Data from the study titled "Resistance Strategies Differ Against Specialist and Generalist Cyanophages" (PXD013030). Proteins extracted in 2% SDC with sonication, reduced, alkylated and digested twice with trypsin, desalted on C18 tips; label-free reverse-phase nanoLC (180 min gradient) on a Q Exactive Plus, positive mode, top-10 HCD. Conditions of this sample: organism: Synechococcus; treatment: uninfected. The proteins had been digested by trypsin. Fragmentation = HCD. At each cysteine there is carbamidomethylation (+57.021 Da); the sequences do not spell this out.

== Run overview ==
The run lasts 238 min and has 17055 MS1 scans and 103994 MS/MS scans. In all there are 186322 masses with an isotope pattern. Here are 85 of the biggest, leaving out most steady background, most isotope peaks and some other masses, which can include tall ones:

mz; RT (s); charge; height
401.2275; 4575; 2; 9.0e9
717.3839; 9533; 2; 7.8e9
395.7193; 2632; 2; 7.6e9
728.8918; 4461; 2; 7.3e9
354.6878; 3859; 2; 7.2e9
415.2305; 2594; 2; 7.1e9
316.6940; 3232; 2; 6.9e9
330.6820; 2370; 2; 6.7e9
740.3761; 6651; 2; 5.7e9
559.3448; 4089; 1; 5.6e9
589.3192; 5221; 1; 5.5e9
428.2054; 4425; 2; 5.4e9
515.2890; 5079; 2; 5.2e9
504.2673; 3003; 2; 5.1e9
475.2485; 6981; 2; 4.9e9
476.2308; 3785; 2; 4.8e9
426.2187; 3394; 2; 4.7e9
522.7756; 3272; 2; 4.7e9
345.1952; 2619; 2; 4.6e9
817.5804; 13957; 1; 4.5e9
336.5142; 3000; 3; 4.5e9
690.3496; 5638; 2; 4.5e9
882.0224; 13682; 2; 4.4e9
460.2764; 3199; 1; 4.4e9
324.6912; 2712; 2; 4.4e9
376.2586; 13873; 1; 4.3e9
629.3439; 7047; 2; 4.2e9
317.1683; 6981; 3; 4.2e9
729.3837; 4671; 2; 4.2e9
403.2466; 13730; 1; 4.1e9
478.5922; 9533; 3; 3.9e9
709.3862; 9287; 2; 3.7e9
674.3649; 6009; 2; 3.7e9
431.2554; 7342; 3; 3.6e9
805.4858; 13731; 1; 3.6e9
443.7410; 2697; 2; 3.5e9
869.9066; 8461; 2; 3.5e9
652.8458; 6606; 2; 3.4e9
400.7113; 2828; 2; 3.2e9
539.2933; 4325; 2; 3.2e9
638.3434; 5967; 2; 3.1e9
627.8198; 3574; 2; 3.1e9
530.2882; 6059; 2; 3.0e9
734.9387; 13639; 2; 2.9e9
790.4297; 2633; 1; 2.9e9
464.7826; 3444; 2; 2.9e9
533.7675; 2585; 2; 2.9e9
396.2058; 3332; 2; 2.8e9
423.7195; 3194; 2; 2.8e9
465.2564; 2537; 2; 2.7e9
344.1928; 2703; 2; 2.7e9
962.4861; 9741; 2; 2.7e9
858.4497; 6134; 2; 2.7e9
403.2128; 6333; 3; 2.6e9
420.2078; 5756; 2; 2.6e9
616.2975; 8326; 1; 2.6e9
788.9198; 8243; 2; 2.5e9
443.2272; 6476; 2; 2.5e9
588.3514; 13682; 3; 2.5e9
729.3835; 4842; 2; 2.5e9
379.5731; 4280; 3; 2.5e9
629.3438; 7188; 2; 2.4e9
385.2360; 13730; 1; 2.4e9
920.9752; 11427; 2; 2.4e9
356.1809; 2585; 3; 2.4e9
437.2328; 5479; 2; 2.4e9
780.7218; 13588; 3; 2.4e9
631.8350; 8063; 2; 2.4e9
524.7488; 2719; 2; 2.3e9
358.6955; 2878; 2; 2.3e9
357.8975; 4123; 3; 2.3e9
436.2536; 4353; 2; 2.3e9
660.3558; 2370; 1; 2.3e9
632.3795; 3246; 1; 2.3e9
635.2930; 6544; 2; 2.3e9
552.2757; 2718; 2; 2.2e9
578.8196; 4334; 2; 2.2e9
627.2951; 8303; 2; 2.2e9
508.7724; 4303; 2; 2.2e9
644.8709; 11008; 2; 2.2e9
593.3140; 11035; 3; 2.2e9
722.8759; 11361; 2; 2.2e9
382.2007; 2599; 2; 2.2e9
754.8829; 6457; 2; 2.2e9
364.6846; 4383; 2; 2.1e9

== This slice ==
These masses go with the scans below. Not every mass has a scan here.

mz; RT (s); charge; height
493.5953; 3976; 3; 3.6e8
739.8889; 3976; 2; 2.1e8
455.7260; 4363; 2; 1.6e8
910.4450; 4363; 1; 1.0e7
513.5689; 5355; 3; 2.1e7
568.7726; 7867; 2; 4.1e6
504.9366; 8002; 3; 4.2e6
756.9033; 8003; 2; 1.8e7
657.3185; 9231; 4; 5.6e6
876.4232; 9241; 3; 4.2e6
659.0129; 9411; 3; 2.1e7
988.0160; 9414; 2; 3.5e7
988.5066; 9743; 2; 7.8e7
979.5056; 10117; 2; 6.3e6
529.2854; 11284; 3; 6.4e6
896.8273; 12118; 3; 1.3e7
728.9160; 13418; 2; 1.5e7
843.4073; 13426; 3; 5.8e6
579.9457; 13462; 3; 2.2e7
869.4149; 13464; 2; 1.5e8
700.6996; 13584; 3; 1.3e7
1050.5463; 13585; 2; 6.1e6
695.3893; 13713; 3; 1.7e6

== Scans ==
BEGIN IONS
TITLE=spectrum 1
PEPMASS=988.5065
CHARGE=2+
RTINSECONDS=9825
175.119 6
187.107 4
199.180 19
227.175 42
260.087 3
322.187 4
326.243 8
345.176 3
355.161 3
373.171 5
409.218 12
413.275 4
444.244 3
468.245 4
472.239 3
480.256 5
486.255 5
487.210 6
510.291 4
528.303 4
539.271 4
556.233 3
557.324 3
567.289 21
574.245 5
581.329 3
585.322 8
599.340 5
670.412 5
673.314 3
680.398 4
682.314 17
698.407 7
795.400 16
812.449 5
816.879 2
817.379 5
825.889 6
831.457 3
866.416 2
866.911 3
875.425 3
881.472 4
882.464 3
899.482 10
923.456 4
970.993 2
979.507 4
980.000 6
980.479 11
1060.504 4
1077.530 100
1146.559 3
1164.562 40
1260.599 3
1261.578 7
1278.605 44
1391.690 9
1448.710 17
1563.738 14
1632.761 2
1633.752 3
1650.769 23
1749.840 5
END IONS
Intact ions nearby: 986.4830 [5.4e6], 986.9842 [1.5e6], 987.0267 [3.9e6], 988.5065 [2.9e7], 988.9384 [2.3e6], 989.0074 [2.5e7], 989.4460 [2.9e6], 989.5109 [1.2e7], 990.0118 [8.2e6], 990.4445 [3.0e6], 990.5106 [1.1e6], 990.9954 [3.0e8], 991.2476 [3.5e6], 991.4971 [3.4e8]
Sequences that fit:
- LLVSN(deam)GLNSPGQLDSASFR [99%]
Peak annotations:
175.119: y1
187.107: int VS
199.180: a2
227.175: b2
260.087: int SN(deam)G
322.187: y2
326.243: b3
373.171: int SN(deam)GL
409.218: y3
413.275: b4
480.256: y4
510.291: b5-18
528.303: b5
539.271: y10^2+
567.289: y5
585.322: b6
670.412: a7
680.398: b7-18
682.314: y6
698.407: b7
795.400: y7
812.449: b8
816.879: y16-18^2+
817.379: y16-17^2+
825.889: y16^2+
866.416: y17-18^2+
866.911: y17-17^2+
875.425: y17^2+
881.472: b9-18
882.464: b9-17
899.482: b9
923.456: y8
979.507: prec-18^2+
980.000: prec-17^2+
980.479: y9
1060.504: y10-17
1077.530: y10
1146.559: y11-18
1164.562: y11
1260.599: y12-18
1261.578: y12-17
1278.605: y12
1391.690: y13
1448.710: y14
1563.738: y15
1632.761: y16-18
1633.752: y16-17
1650.769: y16
1749.840: y17

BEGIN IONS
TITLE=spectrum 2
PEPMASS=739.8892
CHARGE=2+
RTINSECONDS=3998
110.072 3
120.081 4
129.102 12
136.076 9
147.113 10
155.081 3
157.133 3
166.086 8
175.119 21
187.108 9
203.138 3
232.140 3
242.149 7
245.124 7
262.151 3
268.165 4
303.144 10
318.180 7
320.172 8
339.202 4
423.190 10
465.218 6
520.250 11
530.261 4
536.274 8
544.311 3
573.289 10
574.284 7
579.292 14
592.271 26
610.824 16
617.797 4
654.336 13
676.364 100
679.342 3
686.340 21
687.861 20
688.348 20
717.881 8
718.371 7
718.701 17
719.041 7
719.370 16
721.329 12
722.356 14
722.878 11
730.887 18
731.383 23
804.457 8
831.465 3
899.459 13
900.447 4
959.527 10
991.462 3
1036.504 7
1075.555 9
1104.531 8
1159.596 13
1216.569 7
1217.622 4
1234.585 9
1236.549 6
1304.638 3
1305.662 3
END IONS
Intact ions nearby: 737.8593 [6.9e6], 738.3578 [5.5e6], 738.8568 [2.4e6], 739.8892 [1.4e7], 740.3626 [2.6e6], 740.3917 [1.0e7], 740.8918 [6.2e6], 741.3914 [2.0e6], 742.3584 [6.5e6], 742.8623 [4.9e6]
Sequences that fit:
- YRAEQTQGGLISR [99%]
Peak annotations:
136.076: immonium Y
175.119: y1
245.124: y2-17
262.151: y2
303.144: b2-17
320.172: b2
520.250: b4
536.274: y10-17^2+
730.887: prec-18^2+
731.383: prec-17^2+
831.465: y8
959.527: y9
991.462: b9
1104.531: b10
1159.596: y11
1217.622: b11
1304.638: b12

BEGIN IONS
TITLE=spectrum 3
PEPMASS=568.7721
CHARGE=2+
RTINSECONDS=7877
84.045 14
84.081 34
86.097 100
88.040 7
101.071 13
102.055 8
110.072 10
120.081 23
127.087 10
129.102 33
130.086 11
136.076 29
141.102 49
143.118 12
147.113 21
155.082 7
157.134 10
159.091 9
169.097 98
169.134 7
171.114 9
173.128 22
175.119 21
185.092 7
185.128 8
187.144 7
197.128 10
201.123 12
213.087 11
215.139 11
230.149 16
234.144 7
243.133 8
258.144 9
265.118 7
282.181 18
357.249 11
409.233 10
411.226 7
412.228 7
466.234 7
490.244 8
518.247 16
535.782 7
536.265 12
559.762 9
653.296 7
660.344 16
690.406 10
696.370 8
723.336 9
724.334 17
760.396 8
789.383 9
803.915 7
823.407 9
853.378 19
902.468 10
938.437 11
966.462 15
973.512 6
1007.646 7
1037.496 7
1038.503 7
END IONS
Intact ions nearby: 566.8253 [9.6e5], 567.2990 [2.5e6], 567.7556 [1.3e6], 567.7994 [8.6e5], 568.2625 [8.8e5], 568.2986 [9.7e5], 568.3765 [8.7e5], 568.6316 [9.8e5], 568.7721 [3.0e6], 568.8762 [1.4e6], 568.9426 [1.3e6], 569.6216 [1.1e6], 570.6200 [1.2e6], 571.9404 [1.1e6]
Sequences that fit:
- TPDYGIWER [99%]
Peak annotations:
84.045: immonium E-18
86.097: immonium L/I
88.040: immonium D
102.055: immonium E
136.076: immonium Y
159.091: immonium W
171.114: a2
175.119: y1
490.244: y3
518.247: y8^2+
559.762: prec-18^2+
660.344: y5
823.407: y6
938.437: y7

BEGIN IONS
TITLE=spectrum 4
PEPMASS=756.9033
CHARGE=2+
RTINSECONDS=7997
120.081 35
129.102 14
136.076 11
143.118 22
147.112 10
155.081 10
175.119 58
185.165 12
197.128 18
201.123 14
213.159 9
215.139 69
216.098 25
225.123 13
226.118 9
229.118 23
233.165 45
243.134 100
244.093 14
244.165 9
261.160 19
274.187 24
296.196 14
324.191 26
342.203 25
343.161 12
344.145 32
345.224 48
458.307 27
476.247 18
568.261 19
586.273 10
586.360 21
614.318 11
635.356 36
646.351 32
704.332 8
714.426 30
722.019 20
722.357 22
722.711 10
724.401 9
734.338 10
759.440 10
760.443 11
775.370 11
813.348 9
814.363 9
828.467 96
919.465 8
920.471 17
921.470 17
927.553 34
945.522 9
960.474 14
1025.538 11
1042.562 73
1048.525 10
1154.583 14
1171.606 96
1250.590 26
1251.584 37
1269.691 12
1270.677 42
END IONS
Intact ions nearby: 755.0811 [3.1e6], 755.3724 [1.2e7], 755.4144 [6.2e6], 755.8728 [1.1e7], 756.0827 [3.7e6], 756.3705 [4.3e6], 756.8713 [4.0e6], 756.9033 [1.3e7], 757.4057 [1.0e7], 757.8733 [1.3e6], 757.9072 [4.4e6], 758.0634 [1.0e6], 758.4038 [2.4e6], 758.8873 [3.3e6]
Sequences that fit:
- ELVEDVNQQLAVR [99%]
Peak annotations:
175.119: y1
185.165: int LV-28
201.123: int VE-28
213.159: int LV
215.139: a2
225.123: b2-18
229.118: int VE
243.134: b2
274.187: y2
324.191: b3-18
342.203: b3
344.145: int VED
345.224: y3
458.307: y4
568.261: b5-18
586.273: b5
714.426: y6
828.467: y7
1025.538: y9-17
1042.562: y9
1154.583: y10-17
1171.606: y10
1270.677: y11

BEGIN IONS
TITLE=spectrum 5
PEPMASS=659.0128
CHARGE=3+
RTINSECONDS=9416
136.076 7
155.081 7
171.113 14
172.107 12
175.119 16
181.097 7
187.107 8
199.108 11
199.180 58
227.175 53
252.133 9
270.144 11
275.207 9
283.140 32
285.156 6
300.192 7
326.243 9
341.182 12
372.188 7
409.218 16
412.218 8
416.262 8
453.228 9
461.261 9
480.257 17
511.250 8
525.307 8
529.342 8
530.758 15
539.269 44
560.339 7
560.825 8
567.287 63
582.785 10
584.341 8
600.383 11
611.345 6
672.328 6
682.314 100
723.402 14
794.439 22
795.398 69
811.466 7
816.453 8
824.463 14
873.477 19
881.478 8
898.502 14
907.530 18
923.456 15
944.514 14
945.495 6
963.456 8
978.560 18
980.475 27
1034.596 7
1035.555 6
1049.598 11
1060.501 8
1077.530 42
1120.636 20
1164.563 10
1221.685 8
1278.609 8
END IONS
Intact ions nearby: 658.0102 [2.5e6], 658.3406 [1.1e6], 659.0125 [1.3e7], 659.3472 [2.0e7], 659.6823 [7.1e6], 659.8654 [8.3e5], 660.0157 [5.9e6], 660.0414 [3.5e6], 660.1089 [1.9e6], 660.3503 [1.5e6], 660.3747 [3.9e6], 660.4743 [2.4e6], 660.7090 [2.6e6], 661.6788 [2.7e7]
Compared with scan 1, the neutral mass is about 0.98 Da lighter. Recurring here: scan 1's y6, y7, y8, y9, y10, y10^2+, y11 and y12. Moved by the same mass: that scan's b6 to 584.341, b8 to 811.466, b9 to 898.502.
Sequences that fit:
- LLVSNGLNSPGQLDSASFR [99%]
Peak annotations:
155.081: int PG
171.113: int GL
175.119: y1
187.107: int VS
199.180: a2
227.175: b2
283.140: int PGQ
285.156: int NGL
300.192: int LVS
326.243: b3
372.188: int SNGL
409.218: y3
412.218: int LNSP
453.228: y8-18^2+
480.257: y4
511.250: int PGQLD
530.758: y10-17^2+
539.269: y10^2+
567.287: y5
582.785: y11^2+
584.341: b6
682.314: y6
794.439: b8-17
795.398: y7
811.466: b8
881.478: b9-17
898.502: b9
923.456: y8
963.456: y9-17
980.475: y9
1060.501: y10-17
1077.530: y10
1164.563: y11
1278.609: y12

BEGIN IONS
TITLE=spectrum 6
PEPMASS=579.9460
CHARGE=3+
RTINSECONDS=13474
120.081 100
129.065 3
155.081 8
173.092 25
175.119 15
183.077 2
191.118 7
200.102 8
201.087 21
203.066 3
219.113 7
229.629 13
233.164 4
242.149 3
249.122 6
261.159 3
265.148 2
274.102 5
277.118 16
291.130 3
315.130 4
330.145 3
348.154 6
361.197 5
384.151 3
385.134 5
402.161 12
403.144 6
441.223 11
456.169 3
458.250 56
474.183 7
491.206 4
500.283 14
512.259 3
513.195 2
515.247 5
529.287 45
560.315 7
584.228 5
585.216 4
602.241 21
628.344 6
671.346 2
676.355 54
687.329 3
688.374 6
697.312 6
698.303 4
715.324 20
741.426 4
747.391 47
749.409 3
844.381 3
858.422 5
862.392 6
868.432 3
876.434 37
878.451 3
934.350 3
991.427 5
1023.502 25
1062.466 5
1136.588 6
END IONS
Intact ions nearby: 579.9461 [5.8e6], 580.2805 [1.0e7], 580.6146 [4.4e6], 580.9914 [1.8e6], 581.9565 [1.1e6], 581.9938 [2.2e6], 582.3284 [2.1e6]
Sequences that fit:
- AESDAQIFEAFAPWR [99%]
Peak annotations:
120.081: immonium F
173.092: a2
175.119: y1
183.077: b2-18
191.118: int AF-28
200.102: int AQ
201.087: b2
203.066: int SD
219.113: int AF
229.629: y3^2+
233.164: int IF-28
242.149: int QI
249.122: int FE-28
261.159: int IF
265.148: y4^2+
274.102: int SDA
277.118: int FE
315.130: int DAQ
330.145: int FEA-18
348.154: int FEA
361.197: y2
385.134: b4-18
402.161: int SDAQ
403.144: b4
441.223: y3-17
456.169: b5-18
458.250: y3
474.183: b5
512.259: y8^2+
529.287: y4
584.228: b6-18
585.216: b6-17
602.241: b6
676.355: y5
687.329: a7
697.312: b7-18
698.303: b7-17
715.324: b7
747.391: y6
844.381: b8-18
858.422: y7-18
862.392: b8
876.434: y7
991.427: b9
1023.502: y8
1062.466: b10
1136.588: y9

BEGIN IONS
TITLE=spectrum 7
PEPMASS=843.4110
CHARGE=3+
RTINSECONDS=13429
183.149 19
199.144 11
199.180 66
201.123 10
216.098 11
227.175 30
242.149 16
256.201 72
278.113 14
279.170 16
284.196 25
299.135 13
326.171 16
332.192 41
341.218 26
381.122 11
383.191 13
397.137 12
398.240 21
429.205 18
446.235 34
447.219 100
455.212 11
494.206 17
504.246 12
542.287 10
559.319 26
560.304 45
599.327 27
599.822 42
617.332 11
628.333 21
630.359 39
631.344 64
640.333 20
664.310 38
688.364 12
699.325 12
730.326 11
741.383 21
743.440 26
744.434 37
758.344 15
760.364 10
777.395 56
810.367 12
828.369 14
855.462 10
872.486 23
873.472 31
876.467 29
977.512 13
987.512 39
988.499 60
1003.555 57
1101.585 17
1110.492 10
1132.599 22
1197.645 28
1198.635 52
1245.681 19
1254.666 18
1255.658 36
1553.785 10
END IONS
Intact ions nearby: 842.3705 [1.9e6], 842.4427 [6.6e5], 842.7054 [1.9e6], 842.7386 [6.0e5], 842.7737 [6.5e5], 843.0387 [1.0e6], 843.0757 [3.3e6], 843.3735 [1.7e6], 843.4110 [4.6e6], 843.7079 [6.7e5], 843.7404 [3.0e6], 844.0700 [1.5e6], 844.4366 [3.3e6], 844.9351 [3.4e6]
Sequences that fit: unknown

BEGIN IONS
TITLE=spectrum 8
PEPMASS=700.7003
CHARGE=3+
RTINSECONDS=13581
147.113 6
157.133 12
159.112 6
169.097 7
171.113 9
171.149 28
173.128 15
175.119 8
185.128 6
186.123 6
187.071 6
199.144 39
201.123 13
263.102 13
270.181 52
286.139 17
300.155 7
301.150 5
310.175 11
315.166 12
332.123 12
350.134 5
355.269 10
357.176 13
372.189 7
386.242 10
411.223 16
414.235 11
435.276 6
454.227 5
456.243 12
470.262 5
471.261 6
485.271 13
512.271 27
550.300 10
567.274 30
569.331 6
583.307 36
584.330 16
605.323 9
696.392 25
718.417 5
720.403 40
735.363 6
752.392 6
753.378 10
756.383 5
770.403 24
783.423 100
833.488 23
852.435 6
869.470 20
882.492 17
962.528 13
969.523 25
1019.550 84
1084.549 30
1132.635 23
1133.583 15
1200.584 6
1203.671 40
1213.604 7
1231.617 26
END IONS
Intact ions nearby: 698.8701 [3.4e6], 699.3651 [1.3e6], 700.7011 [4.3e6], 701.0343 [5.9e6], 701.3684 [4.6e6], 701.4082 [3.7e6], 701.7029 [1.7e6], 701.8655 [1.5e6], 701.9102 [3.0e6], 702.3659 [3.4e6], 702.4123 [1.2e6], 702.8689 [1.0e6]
Sequences that fit:
- LSNVAVDAVFDSVSIATTYK [99%]
Peak annotations:
147.113: y1
157.133: int IA-28
171.113: int VA
173.128: a2
185.128: int IA
187.071: int DA
201.123: b2
263.102: int FD
286.139: int AVD
301.150: int SNV
310.175: y2
315.166: b3
332.123: int FDS-18
350.134: int FDS
357.176: int AVDA
372.189: int SNVA
386.242: a4
411.223: y3
414.235: b4
485.271: b5
512.271: y4
583.307: y5
696.392: y6
752.392: b8-18
753.378: b8-17
770.403: b8
783.423: y7
869.470: b9
882.492: y8
969.523: y9
1084.549: y10
1200.584: b12-18
1213.604: y11-18
1231.617: y11
Further peaks fit a co-eluting peptide: VVAIGELGLDLFR, charge 2, m/z 701.41; its peaks: y1 175.119, b2 199.144, b3 270.181, y4 550.300, b6 569.331, y6 720.403, y7 833.488, y8 962.528, y9 1019.550, y10 1132.635, y11 1203.671

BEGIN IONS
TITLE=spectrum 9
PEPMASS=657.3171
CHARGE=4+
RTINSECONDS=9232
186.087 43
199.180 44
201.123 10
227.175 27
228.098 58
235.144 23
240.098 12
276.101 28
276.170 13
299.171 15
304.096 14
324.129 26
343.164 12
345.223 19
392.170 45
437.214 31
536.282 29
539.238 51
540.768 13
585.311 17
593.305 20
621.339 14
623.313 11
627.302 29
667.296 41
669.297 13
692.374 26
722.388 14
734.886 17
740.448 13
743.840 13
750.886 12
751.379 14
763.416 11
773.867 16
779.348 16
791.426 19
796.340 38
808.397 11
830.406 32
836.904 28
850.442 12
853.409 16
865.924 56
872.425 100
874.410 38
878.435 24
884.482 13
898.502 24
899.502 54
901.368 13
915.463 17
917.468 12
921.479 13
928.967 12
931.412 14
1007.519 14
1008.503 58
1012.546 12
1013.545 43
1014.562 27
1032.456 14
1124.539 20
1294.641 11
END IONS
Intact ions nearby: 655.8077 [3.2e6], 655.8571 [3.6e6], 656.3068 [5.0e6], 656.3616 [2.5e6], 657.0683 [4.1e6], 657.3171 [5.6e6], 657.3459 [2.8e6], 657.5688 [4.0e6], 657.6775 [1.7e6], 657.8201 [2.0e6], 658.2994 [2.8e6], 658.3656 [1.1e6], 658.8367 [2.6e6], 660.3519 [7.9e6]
Sequences that fit:
- DAHLVGVADPDGDRGALAVEQFGCR via the M+1 peak [99%]
Peak annotations:
324.129: b3
343.164: int GVAD
392.170: y3
437.214: b4
536.282: b5
539.238: y4
593.305: b6
667.296: y5
692.374: b7
773.867: b16^2+
796.340: y6
830.406: b17^2+
850.442: a9
865.924: b18^2+
874.410: y16^2+
878.435: b9
915.463: b19^2+

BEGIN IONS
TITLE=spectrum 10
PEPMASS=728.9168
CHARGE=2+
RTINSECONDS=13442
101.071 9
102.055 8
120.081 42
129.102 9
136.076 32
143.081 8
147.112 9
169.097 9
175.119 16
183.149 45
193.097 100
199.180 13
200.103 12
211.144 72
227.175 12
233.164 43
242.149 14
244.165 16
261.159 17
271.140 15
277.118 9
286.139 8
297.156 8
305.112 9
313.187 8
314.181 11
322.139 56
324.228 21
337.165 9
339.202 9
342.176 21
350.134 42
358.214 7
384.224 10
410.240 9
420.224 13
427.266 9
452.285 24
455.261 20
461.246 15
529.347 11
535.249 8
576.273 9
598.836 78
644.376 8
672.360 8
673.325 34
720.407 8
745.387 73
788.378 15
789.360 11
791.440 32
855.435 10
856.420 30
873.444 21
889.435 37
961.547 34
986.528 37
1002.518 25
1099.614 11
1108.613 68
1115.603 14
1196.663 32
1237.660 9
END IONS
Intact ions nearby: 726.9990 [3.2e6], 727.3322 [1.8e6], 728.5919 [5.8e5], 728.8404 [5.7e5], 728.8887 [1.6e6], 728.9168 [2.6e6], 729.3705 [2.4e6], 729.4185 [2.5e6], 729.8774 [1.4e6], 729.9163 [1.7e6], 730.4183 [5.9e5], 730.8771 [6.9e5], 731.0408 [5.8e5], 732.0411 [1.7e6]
Sequences that fit:
- LFPLIQPLDWSK [99%]
Peak annotations:
101.071: immonium Q
120.081: immonium F
129.102: y1-18
147.112: y1
233.164: a2
261.159: b2
324.228: int PLI
339.202: int IQP
358.214: b3
420.224: y3
452.285: int PLIQ
535.249: y4
598.836: y10^2+
745.387: y6
855.435: y7-18
856.420: y7-17
873.444: y7
986.528: y8
1099.614: y9
1196.663: y10

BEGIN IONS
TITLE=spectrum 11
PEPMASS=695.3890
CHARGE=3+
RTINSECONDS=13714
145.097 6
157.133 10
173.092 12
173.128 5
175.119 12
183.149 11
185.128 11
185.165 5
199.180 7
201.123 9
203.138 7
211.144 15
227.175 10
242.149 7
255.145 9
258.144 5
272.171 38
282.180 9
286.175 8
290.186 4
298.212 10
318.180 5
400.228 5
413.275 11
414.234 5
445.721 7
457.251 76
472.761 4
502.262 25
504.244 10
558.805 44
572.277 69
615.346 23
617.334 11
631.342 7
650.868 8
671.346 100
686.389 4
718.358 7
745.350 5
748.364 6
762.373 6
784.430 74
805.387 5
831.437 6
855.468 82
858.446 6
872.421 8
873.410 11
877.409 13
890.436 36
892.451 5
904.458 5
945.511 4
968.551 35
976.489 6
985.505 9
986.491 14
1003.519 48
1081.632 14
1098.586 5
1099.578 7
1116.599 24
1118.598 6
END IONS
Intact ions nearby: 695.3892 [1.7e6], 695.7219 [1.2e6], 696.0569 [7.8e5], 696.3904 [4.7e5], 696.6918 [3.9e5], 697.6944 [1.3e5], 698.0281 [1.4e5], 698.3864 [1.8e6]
Sequences that fit:
- TALQSNFGAILLALVDGQPR [99%]
Peak annotations:
145.097: a2
157.133: int AL-28
173.092: b2
175.119: y1
185.128: int AL
199.180: int IL-28
227.175: int IL
242.149: int LQ
255.145: y2-17
272.171: y2
286.175: b3
298.212: int AIL
400.228: y3
414.234: b4
457.251: y4
572.277: y5
671.346: y6
745.350: b7-17
762.373: b7
784.430: y7
855.468: y8
872.421: b9-18
873.410: b9-17
890.436: b9
968.551: y9
985.505: b10-18
986.491: b10-17
1003.519: b10
1081.632: y10
1098.586: b11-18
1099.578: b11-17
1116.599: b11

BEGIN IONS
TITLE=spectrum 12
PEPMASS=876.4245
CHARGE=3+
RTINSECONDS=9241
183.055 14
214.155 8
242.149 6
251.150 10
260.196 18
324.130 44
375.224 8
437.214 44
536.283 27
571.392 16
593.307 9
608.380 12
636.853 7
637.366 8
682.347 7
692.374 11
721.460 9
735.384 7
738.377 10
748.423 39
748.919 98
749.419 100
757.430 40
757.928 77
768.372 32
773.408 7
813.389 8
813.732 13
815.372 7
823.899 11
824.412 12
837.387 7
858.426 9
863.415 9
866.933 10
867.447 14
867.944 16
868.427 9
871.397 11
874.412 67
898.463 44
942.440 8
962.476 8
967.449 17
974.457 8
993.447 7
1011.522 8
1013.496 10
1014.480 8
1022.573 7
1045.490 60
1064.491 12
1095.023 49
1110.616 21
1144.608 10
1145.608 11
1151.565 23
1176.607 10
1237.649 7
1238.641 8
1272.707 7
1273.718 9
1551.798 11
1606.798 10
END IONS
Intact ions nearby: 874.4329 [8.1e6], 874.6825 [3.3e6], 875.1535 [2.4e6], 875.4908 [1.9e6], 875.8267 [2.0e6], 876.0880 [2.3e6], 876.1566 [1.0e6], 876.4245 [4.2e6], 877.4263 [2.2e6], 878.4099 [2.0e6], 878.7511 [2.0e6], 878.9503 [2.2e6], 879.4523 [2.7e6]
Sequences that fit:
- DAHLVGVADPDGDRGALAVEQFGCR via the M+2 peak [90%]
Peak annotations:
242.149: int GAL
324.130: b3
437.214: b4
536.283: b5
593.307: b6
682.347: y12^2+
692.374: b7
768.372: y14^2+
813.732: y23^3+
874.412: y16^2+
967.449: y18^2+
1045.490: y20^2+
1095.023: y21^2+
1151.565: y22^2+

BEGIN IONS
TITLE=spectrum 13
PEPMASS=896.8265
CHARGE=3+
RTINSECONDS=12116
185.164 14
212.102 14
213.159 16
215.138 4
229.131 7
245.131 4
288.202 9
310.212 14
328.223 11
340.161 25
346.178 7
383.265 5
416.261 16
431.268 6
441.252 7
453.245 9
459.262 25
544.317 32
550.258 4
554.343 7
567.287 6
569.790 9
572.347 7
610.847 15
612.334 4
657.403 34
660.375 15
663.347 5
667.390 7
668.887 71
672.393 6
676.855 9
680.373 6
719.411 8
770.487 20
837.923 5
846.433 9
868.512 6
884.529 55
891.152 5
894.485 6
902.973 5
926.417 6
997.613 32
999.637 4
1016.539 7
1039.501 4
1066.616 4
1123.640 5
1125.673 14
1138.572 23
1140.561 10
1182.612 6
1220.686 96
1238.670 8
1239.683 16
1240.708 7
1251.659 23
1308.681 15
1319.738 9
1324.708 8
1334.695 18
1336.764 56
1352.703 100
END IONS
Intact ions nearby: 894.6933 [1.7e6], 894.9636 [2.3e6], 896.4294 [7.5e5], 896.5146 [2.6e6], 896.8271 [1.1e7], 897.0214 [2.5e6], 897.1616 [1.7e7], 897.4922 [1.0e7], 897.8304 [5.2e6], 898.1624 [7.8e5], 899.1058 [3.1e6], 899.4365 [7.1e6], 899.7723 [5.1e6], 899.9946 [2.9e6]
Sequences that fit:
- VLLGERPEEDLTPNQLNLLQQLR [99%]
Peak annotations:
185.164: a2
212.102: int PN
213.159: b2
288.202: y2
340.161: int PNQ
383.265: b4
416.261: y3
453.245: int PNQL
544.317: y4
567.287: int PNQLN
569.790: b10^2+
657.403: y5
660.375: y11-17^2+
668.887: y11^2+
676.855: b12^2+
680.373: int PNQLNL
719.411: y12^2+
770.487: y6
837.923: b15-17^2+
846.433: b15^2+
884.529: y7
891.152: prec-17^3+
902.973: b16^2+
997.613: y8
1016.539: b18^2+
1125.673: y9
1138.572: b10
1238.670: y21^2+
1251.659: b11
1319.738: y11-17
1324.708: a12
1334.695: b12-18
1336.764: y11
1352.703: b12
Further peaks fit a co-eluting peptide: LTLMIPGPTPVPESVLK, charge 2, m/z 896.52; its peaks: b2 215.138, b3 328.223, b4 459.262, b5 572.347, y6 672.393, y8 868.512, y10 1066.616, y11 1123.640, y12 1220.686

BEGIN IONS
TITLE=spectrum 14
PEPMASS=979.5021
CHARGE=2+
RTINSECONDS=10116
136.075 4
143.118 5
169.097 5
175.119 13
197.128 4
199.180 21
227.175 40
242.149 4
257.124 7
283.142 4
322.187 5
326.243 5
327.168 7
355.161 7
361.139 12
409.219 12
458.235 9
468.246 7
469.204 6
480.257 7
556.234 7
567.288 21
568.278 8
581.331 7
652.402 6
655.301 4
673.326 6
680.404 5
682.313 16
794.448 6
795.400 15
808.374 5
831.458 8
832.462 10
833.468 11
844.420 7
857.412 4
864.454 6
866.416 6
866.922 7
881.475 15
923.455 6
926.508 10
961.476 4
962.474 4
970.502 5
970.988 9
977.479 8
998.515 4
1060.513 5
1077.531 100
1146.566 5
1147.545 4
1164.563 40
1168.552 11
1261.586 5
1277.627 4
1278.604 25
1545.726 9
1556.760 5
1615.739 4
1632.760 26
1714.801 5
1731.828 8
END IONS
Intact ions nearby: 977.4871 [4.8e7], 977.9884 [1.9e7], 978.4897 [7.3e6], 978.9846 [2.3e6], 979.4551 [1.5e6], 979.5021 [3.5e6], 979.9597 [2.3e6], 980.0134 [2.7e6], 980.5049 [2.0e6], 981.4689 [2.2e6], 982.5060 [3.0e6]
Relative to scan 5, this peptide measures about 17.03 Da lighter. Recurring here: that scan's y4, y5, y6, y7, y8, y10, y11 and y12. Moved by the same mass: scan 5's b9 to 881.475.
Sequences that fit:
- LLVSN(-nh3)GLNSPGQLDSASFR [70%]
Peak annotations:
175.119: y1
199.180: a2
227.175: b2
242.149: int QL
283.142: int PGQ
322.187: y2
326.243: b3
355.161: int SN(-nh3)GL
409.219: y3
480.257: y4
567.288: y5
652.402: a7
680.404: b7
682.313: y6
795.400: y7
808.374: y16-17^2+
857.412: y17-18^2+
866.416: y17^2+
866.922: y17^2+ 13C
881.475: b9
923.455: y8
962.474: y9-18
970.502: prec-18^2+
970.988: prec-17^2+
1060.513: y10-17
1077.531: y10
1147.545: y11-17
1164.563: y11
1261.586: y12-17
1278.604: y12
1545.726: y15
1615.739: y16-17
1632.760: y16
1714.801: y17-17
1731.828: y17

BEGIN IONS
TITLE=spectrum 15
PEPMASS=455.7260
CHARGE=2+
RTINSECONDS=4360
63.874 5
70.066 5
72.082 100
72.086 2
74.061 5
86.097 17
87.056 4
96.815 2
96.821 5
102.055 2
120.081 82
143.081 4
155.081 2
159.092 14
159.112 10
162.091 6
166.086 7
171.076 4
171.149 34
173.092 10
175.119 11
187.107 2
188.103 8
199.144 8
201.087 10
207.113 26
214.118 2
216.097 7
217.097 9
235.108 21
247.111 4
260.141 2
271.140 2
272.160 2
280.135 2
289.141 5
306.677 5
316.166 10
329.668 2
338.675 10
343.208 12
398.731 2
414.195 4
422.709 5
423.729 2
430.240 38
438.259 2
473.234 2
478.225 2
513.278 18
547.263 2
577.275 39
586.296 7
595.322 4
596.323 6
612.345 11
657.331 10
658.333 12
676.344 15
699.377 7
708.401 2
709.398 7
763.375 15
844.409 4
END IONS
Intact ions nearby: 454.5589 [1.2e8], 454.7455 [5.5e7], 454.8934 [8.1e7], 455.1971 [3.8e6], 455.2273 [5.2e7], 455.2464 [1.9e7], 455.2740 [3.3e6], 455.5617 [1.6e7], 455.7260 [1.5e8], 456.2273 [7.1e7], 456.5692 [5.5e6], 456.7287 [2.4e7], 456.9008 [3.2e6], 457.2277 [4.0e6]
Sequences that fit:
- FSVM(ox)SPAR [99%]
Peak annotations:
70.066: immonium P
72.082: immonium V
120.081: immonium F
159.112: int SV-28
175.119: y1
187.107: int SV
207.113: a2
217.097: b2-18
235.108: b2
247.111: int VM(ox)
280.135: y5-18^2+
289.141: y5^2+
306.677: y6-64^2+
316.166: b3-18
329.668: y6-18^2+
338.675: y6^2+
343.208: y3
423.729: prec-64^2+
430.240: y4
513.278: y5-64
577.275: y5
612.345: y6-64
658.333: y6-18
676.344: y6
699.377: y7-64
763.375: y7

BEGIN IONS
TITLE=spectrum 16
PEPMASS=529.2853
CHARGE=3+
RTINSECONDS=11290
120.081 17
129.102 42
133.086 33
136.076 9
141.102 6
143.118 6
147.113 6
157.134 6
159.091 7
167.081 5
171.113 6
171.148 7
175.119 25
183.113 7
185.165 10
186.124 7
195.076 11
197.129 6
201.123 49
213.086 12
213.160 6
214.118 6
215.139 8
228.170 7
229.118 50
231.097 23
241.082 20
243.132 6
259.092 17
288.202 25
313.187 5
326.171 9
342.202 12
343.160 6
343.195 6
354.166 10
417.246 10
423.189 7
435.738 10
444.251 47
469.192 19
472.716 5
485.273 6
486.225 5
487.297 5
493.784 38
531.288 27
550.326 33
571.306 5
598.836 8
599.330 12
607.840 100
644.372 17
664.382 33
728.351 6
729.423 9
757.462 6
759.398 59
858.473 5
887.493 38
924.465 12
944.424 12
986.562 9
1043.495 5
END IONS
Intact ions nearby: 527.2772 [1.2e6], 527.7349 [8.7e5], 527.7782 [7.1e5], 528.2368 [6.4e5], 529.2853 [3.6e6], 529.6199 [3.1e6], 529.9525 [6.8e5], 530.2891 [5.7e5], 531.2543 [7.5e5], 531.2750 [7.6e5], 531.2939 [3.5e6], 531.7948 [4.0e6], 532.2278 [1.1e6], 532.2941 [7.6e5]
Sequences that fit:
- EEIDLVKDLNELR [99%]
Peak annotations:
175.119: y1
185.165: int LV-28
201.123: int ID-28
213.160: int LV
215.139: int EI-28
228.170: int VK
229.118: int ID
231.097: a2
241.082: b2-18
243.132: int EI
259.092: b2
288.202: y2
342.202: int IDL
343.160: int DLN
343.195: int VKD
354.166: b3-18
417.246: y3
435.738: y7-17^2+
444.251: y7^2+
469.192: b4-18
485.273: y8-17^2+
493.784: y8^2+
531.288: y4
550.326: y9^2+
598.836: y10-18^2+
599.330: y10-17^2+
607.840: y10^2+
644.372: y5
664.382: y11^2+
759.398: y6
887.493: y7
924.465: b8-18
986.562: y8

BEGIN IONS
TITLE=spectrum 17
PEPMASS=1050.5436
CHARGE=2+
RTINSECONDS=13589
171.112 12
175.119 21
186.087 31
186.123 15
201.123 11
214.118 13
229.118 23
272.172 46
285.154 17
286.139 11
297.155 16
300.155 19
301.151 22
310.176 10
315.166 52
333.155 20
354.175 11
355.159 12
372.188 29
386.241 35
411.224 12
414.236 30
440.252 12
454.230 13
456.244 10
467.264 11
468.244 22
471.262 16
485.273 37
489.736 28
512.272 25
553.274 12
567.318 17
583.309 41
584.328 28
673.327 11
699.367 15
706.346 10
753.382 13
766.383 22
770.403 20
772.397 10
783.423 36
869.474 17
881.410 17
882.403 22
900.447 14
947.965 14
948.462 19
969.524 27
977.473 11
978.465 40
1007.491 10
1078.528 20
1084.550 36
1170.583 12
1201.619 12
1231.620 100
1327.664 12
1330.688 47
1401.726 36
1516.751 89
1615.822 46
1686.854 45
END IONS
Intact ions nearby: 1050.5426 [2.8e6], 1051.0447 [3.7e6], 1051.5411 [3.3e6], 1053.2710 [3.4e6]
Same neutral mass as scan 8, in a different charge state and at about the same time. Shared peaks include scan 8's y2, y3, y4, y5, y7, y9, y10 and y11.
Sequences that fit:
- LSNVAVDAVFDSVSIATTYK [99%]
Peak annotations:
171.112: int VA
186.123: int NV-28
201.123: b2
214.118: int NV
285.154: int NVA
286.139: int AVD
297.155: b3-18
301.151: int SNV
310.176: y2
315.166: b3
372.188: int SNVA
386.241: a4
411.224: y3
414.236: b4
467.264: b5-18
468.244: b5-17
485.273: b5
512.272: y4
567.318: b6-17
583.309: y5
699.367: b7
753.382: b8-17
770.403: b8
783.423: y7
869.474: b9
969.524: y9
1084.550: y10
1231.620: y11
1330.688: y12
1401.726: y13
1516.751: y14
1615.822: y15
1686.854: y16
Further peaks fit a co-eluting peptide: VGIASYGAHLAADTPADQVLSTIQSLNADPR, charge 3, m/z 1051.21; its peaks: y1 175.119, y2 272.172, y7 772.397, y8 900.447, y11 1201.619, b14 1327.664

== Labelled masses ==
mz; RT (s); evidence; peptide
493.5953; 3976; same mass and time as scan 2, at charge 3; YRAEQTQGGLISR
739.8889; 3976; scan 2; YRAEQTQGGLISR
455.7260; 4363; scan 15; FSVM(ox)SPAR
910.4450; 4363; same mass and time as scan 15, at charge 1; FSVM(ox)SPAR
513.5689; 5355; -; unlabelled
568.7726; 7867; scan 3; TPDYGIWER
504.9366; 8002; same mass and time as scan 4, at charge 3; ELVEDVNQQLAVR
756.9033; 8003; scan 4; ELVEDVNQQLAVR
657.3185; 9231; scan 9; DAHLVGVADPDGDRGALAVEQFGCR via the M+1 peak
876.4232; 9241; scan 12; DAHLVGVADPDGDRGALAVEQFGCR via the M+2 peak
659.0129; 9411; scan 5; LLVSNGLNSPGQLDSASFR
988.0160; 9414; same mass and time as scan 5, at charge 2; LLVSNGLNSPGQLDSASFR
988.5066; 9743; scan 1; LLVSN(deam)GLNSPGQLDSASFR
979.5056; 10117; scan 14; LLVSN(-nh3)GLNSPGQLDSASFR (uncertain)
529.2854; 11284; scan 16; EEIDLVKDLNELR
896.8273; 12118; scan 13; VLLGERPEEDLTPNQLNLLQQLR
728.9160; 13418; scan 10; LFPLIQPLDWSK
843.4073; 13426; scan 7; unlabelled
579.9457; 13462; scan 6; AESDAQIFEAFAPWR
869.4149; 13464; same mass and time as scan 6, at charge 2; AESDAQIFEAFAPWR
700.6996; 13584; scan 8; LSNVAVDAVFDSVSIATTYK
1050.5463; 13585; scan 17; LSNVAVDAVFDSVSIATTYK
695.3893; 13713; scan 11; TALQSNFGAILLALVDGQPR